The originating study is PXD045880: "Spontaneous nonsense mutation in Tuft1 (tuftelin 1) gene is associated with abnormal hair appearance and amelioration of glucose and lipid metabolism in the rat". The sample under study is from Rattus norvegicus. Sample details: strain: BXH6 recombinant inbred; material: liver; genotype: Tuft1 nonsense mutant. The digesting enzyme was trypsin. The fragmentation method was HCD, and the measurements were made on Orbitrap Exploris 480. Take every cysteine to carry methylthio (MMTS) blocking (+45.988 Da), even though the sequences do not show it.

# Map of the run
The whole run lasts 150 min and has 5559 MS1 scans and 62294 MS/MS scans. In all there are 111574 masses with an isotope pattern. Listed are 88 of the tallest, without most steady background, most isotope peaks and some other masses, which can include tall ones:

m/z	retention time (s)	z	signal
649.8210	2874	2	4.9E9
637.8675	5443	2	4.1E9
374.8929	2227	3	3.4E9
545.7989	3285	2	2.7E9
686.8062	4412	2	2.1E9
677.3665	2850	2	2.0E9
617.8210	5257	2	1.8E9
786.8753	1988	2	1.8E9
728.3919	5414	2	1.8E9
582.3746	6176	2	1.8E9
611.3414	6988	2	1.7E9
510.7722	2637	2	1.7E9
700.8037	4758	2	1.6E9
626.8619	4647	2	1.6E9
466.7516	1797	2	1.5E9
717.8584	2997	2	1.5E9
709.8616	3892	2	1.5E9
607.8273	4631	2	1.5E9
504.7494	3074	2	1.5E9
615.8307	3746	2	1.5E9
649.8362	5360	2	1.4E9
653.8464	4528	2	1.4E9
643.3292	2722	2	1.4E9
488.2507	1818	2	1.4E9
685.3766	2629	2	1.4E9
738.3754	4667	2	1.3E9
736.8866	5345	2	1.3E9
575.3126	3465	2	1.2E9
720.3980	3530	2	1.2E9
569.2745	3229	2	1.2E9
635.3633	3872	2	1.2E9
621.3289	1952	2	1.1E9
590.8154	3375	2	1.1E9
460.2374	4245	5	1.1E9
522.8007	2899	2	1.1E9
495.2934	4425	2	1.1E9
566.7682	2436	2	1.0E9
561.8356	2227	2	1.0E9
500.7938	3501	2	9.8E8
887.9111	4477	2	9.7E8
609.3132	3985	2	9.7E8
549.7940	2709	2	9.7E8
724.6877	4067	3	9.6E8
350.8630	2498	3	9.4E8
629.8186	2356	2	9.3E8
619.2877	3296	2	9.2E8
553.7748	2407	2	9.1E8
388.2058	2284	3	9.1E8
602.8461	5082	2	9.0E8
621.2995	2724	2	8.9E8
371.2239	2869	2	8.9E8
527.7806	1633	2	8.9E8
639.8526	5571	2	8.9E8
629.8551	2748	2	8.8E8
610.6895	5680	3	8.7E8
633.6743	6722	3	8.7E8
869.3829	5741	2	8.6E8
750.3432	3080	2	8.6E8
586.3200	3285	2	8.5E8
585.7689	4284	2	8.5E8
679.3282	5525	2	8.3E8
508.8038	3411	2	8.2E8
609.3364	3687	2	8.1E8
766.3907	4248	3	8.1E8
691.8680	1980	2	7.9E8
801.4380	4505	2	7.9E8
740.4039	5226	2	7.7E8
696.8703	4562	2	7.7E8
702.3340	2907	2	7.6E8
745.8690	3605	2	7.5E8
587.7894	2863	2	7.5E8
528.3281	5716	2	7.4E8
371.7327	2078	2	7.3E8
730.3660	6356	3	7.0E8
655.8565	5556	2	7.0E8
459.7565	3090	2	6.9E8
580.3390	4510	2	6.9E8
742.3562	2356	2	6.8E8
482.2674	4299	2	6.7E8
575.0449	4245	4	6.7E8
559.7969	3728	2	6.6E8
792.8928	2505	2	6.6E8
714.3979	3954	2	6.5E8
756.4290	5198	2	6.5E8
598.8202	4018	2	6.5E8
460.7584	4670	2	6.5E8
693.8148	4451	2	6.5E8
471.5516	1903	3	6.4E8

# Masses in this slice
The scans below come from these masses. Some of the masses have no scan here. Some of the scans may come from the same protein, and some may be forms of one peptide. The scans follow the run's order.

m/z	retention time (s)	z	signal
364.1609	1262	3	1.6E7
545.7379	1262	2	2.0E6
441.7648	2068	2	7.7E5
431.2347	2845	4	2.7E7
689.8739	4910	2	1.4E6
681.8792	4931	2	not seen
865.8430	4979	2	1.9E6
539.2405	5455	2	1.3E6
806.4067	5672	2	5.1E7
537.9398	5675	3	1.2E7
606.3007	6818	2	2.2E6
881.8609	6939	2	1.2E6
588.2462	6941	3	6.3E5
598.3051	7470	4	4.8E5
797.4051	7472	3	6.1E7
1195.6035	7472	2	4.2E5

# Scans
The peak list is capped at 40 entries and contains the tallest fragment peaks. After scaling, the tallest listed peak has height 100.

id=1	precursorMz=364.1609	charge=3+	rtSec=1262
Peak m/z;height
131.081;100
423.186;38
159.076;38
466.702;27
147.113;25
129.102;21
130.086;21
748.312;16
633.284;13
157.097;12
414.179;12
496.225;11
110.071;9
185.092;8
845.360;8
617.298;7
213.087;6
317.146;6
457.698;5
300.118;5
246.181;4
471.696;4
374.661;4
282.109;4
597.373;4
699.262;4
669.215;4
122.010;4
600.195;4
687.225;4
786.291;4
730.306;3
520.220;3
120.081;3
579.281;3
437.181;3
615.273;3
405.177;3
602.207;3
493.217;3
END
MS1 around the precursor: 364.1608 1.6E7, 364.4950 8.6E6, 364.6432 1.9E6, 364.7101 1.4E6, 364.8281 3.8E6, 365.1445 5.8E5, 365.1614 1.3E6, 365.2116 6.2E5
Candidates, best first:
- SASPDHTCVK [0.99]
Source protein: medium-chain acyl-CoA ligase (Acsm1, B5DFA3)
Fragment assignments:
m/z 110.07: H immonium
m/z 129.10: y1-H2O
m/z 130.09: y1-NH3
m/z 131.08: a2
m/z 147.11: y1
m/z 157.10: SP-CO internal
m/z 159.08: b2
m/z 185.09: SP internal
m/z 213.09: PD internal
m/z 246.18: y2
m/z 282.11: SPD-H2O internal
m/z 300.12: SPD internal
m/z 317.15: y5^2
m/z 374.66: y6^2
m/z 414.18: y7-H2O^2
m/z 423.19: y7^2
m/z 457.70: y8-H2O^2
m/z 466.70: y8^2
m/z 493.22: y9-H2O^2
m/z 496.23: y4
m/z 615.27: y5-H2O
m/z 633.28: y5
m/z 699.26: PDHTCV internal
m/z 730.31: y6-H2O
m/z 748.31: y6
m/z 845.36: y7

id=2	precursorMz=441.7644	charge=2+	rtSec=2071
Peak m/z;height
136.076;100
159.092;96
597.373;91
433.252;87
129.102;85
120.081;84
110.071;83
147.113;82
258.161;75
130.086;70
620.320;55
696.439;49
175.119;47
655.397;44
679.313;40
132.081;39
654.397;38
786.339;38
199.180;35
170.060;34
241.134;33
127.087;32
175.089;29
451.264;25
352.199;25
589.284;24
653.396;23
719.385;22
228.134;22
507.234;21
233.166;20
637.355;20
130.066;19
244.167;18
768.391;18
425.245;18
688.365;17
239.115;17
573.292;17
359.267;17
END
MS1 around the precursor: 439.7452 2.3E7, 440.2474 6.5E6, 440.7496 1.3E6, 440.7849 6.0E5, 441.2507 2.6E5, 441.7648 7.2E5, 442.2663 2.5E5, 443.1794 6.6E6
Candidates, best first:
- WVTHLVK [0.99]
Source protein: Rho-associated protein kinase 1 (Rock1, Q63644)
Fragment assignments:
m/z 110.07: H immonium
m/z 129.10: y1-H2O
m/z 130.09: y1-NH3
m/z 147.11: y1
m/z 159.09: W immonium
m/z 258.16: a2
m/z 352.20: THL internal
m/z 359.27: y3
m/z 433.25: p-NH3^2
m/z 597.37: y5
m/z 637.36: b5
m/z 696.44: y6

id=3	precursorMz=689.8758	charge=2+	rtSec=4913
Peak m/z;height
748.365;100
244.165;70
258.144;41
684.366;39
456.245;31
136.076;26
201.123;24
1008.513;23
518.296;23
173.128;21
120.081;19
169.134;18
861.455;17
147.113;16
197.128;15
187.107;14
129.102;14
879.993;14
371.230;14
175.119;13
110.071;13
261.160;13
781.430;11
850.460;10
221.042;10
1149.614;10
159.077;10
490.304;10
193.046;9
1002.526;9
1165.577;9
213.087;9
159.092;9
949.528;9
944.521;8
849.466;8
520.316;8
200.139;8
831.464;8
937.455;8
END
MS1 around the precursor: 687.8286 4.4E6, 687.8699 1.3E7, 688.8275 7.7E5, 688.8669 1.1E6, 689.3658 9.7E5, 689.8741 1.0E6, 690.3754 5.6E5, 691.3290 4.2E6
Candidates, best first:
- TGVIFIPGTAQM[+15.9949]K [0.99]
Source protein: medium-chain acyl-CoA ligase (Acsm1, B5DFA3)
Fragment assignments:
m/z 120.08: F immonium
m/z 129.10: y1-H2O
m/z 147.11: y1
m/z 159.08: b2
m/z 258.14: b3
m/z 371.23: b4
m/z 490.30: a5
m/z 518.30: b5
m/z 684.37: y7-CH4SO
m/z 748.37: y7
m/z 861.46: y8
m/z 944.52: y9-CH4SO
m/z 1008.51: y9

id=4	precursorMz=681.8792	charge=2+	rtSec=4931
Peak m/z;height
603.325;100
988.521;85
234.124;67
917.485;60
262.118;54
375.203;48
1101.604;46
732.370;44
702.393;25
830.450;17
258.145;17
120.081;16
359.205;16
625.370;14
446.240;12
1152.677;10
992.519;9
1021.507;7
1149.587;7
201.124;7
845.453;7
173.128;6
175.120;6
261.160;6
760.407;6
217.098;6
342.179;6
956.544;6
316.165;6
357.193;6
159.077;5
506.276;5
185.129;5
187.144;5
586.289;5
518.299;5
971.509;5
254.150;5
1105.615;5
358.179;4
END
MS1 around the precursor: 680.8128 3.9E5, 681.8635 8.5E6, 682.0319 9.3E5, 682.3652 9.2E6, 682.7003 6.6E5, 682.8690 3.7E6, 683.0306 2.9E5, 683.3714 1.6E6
Against scan 3, the neutral mass is about 15.99 Da lighter. Recurring here: scan 3's b2, b3 and b5. Moved by the same mass: that scan's y7 to 732.37, y8 to 845.45, y9 to 992.52.
Candidates, best first:
- TGVIFIPGTAQMK [0.90]
Source protein: medium-chain acyl-CoA ligase (Acsm1, B5DFA3)
Fragment assignments:
m/z 120.08: F immonium
m/z 159.08: b2
m/z 258.15: b3
m/z 358.18: y7-NH3^2
m/z 518.30: b5
m/z 732.37: y7
m/z 845.45: y8
m/z 992.52: y9
m/z 1105.62: y10

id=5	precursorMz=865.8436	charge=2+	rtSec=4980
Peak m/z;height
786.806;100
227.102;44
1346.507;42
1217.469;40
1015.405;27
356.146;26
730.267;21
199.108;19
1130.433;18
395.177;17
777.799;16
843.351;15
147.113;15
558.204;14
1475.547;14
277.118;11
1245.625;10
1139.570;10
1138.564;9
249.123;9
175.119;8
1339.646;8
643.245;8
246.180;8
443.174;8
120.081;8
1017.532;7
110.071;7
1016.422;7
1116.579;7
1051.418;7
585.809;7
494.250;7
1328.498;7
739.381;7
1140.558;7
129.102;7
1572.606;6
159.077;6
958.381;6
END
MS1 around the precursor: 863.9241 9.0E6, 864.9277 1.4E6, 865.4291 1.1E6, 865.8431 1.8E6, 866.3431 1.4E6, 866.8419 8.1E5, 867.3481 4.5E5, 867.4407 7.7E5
Candidates, best first:
- ASPEESDGDLSCVCVK [0.99]
Source protein: Platelet factor 4 (Pf4, P06765)
Fragment assignments:
m/z 129.10: y1-H2O
m/z 147.11: y1
m/z 159.08: b2
m/z 199.11: PE-CO internal
m/z 227.10: PE internal
m/z 246.18: y2
m/z 356.15: PEE internal
m/z 395.18: y3
m/z 443.17: SPEE internal
m/z 494.25: y4
m/z 558.20: PEESD internal
m/z 643.25: y5
m/z 730.27: y6
m/z 777.80: y14-H2O^2
m/z 786.81: y14^2
m/z 843.35: y7
m/z 958.38: y8
m/z 1015.41: y9
m/z 1130.43: y10
m/z 1217.47: y11
m/z 1328.50: y12-H2O
m/z 1346.51: y12
m/z 1475.55: y13
m/z 1572.61: y14

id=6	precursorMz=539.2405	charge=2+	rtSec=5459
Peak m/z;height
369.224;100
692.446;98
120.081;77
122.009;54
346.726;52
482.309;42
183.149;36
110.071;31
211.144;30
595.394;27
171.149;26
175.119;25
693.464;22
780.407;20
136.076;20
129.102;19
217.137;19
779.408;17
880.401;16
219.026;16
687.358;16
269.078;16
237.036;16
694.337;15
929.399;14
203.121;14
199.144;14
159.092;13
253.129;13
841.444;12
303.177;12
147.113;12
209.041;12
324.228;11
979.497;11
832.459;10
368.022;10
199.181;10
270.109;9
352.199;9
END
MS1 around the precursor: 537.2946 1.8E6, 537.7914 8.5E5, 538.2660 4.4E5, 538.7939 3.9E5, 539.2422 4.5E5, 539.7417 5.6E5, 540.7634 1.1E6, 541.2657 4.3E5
Candidates, best first:
- CSCPLLPPR [0.99]
Source protein: Elastin microfibril interfacer 1 (Emilin1, A0A8I6AGS7)
Fragment assignments:
m/z 122.01: a1
m/z 175.12: y1
m/z 183.15: PL-CO internal
m/z 209.04: a2
m/z 211.14: PL internal
m/z 219.03: b2-H2O
m/z 237.04: b2
m/z 324.23: PLL internal
m/z 346.73: y6^2
m/z 352.20: y3-NH3
m/z 368.02: b3-H2O
m/z 369.22: y3
m/z 482.31: y4
m/z 595.39: y5
m/z 692.45: y6
m/z 841.44: y7

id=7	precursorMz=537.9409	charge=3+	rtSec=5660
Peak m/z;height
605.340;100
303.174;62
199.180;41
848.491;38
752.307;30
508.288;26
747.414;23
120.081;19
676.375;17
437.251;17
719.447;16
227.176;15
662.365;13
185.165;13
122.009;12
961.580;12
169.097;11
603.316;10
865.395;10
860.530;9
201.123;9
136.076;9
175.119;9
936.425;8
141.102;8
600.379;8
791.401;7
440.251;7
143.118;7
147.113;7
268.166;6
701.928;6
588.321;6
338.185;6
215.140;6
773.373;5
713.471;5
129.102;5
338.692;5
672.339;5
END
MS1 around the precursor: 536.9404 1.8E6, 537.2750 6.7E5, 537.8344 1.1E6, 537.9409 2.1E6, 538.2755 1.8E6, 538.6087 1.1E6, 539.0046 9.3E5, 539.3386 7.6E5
Candidates, best first:
- YPITQCLAAPAVYR [0.99]
Source protein: medium-chain acyl-CoA ligase (Acsm1, B5DFA3)
Fragment assignments:
m/z 136.08: Y immonium
m/z 141.10: AP-CO internal
m/z 169.10: AP internal
m/z 175.12: y1
m/z 215.14: IT internal
m/z 268.17: PAV internal
m/z 303.17: y5^2
m/z 338.19: y2
m/z 338.69: y6^2
m/z 437.25: y3
m/z 440.25: PITQ internal
m/z 508.29: y4
m/z 603.32: b5
m/z 605.34: y5
m/z 676.38: y6
m/z 747.41: y7
m/z 752.31: b6
m/z 865.40: b7
m/z 936.43: b8

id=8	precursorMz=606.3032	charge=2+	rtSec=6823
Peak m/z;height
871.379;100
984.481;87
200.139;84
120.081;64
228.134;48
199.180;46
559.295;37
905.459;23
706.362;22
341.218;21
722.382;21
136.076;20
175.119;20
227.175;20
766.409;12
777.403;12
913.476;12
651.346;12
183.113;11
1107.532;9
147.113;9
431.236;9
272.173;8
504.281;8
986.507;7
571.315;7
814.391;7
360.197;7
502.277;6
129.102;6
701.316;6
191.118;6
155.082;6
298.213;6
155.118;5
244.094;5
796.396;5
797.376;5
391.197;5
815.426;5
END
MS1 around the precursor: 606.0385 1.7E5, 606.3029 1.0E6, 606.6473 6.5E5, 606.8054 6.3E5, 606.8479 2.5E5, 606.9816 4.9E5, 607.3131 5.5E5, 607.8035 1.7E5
Candidates, best first:
- NLICAFLTDR [0.99]
Source protein: Rho-associated protein kinase 1 (Rock1, Q63644) (or a close relative)
Fragment assignments:
m/z 120.08: F immonium
m/z 175.12: y1
m/z 199.18: LI-CO internal
m/z 200.14: a2
m/z 227.18: LI internal
m/z 228.13: b2
m/z 341.22: b3
m/z 391.20: y3
m/z 504.28: y4
m/z 651.35: y5
m/z 722.38: y6
m/z 871.38: y7

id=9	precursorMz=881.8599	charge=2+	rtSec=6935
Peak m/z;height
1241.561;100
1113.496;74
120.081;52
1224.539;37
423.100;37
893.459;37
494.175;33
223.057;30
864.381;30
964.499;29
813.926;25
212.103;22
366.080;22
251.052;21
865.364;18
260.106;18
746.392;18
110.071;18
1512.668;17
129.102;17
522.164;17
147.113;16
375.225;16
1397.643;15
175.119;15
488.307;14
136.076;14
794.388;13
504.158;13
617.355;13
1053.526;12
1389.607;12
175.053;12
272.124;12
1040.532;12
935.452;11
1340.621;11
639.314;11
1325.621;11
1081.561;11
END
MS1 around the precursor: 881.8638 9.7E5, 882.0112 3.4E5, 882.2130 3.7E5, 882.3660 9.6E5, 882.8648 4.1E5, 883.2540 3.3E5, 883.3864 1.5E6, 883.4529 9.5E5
Candidates, best first:
- TCDGVQCAFEELVEK [0.99]
Source protein: Ras-related protein Rab-18 (Rab18, Q5EB77)
Fragment assignments:
m/z 120.08: F immonium
m/z 129.10: y1-H2O
m/z 147.11: y1
m/z 223.06: a2
m/z 251.05: b2
m/z 272.12: DGV internal
m/z 366.08: b3
m/z 375.23: y3
m/z 423.10: b4
m/z 488.31: y4
m/z 494.18: a5
m/z 504.16: b5-H2O
m/z 522.16: b5
m/z 617.36: y5
m/z 746.39: y6
m/z 893.46: y7
m/z 964.50: y8
m/z 1113.50: y9
m/z 1241.56: y10
m/z 1340.62: y11
m/z 1397.64: y12
m/z 1512.67: y13

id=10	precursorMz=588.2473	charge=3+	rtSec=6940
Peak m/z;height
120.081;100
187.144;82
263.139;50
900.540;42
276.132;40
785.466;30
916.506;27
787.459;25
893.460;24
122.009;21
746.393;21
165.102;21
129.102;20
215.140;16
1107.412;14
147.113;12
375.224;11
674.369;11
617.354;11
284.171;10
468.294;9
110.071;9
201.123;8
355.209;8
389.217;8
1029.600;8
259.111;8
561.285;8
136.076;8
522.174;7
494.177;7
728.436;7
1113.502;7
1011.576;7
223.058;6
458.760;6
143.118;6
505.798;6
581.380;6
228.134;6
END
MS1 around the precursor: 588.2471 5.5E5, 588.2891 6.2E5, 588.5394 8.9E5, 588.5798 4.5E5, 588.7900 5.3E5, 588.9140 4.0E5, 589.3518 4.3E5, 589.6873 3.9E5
Same neutral mass as scan 9, in a different charge state and at about the same time. Recurring here: that scan's b5, y1, y3, y5, y6, y7 and y9.
Candidates, best first:
- TCDGVQCAFEELVEK [0.99]
Source protein: Ras-related protein Rab-18 (Rab18, Q5EB77)
Fragment assignments:
m/z 120.08: F immonium
m/z 129.10: y1-H2O
m/z 147.11: y1
m/z 223.06: a2
m/z 375.22: y3
m/z 494.18: a5
m/z 522.17: b5
m/z 617.35: y5
m/z 746.39: y6
m/z 893.46: y7
m/z 1113.50: y9

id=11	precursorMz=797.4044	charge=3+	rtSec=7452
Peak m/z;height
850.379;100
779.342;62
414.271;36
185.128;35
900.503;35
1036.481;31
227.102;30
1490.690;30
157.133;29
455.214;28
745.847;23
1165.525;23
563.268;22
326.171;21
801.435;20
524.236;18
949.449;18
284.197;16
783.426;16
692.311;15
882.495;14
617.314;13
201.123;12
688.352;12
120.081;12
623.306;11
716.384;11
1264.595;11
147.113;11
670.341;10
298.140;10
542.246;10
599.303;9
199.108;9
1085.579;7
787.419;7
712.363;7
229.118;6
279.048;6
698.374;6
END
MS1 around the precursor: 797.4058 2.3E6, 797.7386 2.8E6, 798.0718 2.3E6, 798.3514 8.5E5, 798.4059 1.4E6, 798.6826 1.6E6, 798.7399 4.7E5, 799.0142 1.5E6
Candidates, best first:
- AIVTTDSLVPEVESVASECPGLK [0.99]
Source protein: medium-chain acyl-CoA ligase (Acsm1, B5DFA3)
Fragment assignments:
m/z 147.11: y1
m/z 157.13: a2
m/z 185.13: b2
m/z 199.11: PE-CO internal
m/z 201.12: VT internal
m/z 227.10: PE internal
m/z 229.12: EV internal
m/z 279.05: EC internal
m/z 284.20: b3
m/z 326.17: VPE internal
m/z 414.27: y4
m/z 455.21: PEVE internal
m/z 542.25: PEVES internal
m/z 563.27: y5
m/z 670.34: b7-H2O
m/z 688.35: b7
m/z 692.31: y6
m/z 745.85: y14^2
m/z 779.34: y7
m/z 783.43: b8-H2O
m/z 801.44: b8
m/z 850.38: y8
m/z 882.50: b9-H2O
m/z 900.50: b9
m/z 949.45: y9
m/z 1036.48: y10
m/z 1165.53: y11
m/z 1264.60: y12
m/z 1490.69: y14

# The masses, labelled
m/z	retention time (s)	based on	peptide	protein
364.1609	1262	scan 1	SASPDHTCVK	Acsm1
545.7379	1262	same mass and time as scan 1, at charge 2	SASPDHTCVK	Acsm1
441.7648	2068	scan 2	WVTHLVK	Rock1
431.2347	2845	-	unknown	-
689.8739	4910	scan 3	TGVIFIPGTAQM[+15.9949]K	Acsm1
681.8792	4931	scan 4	TGVIFIPGTAQMK	Acsm1
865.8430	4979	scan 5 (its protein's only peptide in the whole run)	ASPEESDGDLSCVCVK	Pf4 (rests on one peptide)
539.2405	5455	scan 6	CSCPLLPPR	Emilin1
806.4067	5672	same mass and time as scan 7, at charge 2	YPITQCLAAPAVYR	Acsm1
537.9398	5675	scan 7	YPITQCLAAPAVYR	Acsm1
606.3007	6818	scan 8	NLICAFLTDR	Rock1 (or a close relative)
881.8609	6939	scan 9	TCDGVQCAFEELVEK	Rab18
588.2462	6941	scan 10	TCDGVQCAFEELVEK	Rab18
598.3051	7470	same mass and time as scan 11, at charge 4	AIVTTDSLVPEVESVASECPGLK	Acsm1
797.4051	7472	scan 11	AIVTTDSLVPEVESVASECPGLK	Acsm1
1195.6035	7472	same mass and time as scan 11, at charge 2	AIVTTDSLVPEVESVASECPGLK	Acsm1

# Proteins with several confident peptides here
- Scans 1, 3, 4, 7 and 11: 4 peptides of medium-chain acyl-CoA ligase (Acsm1, B5DFA3). These scans cover residues 134-146, 161-183, 205-214 and 309-322 of its 577 residues.
- Scans 2 and 8: 2 peptides of Rho-associated protein kinase 1 (Rock1, Q63644). These scans cover residues 311-320 and 1323-1329 of its 1369 residues. 1 of the peptides could also come from a close relative.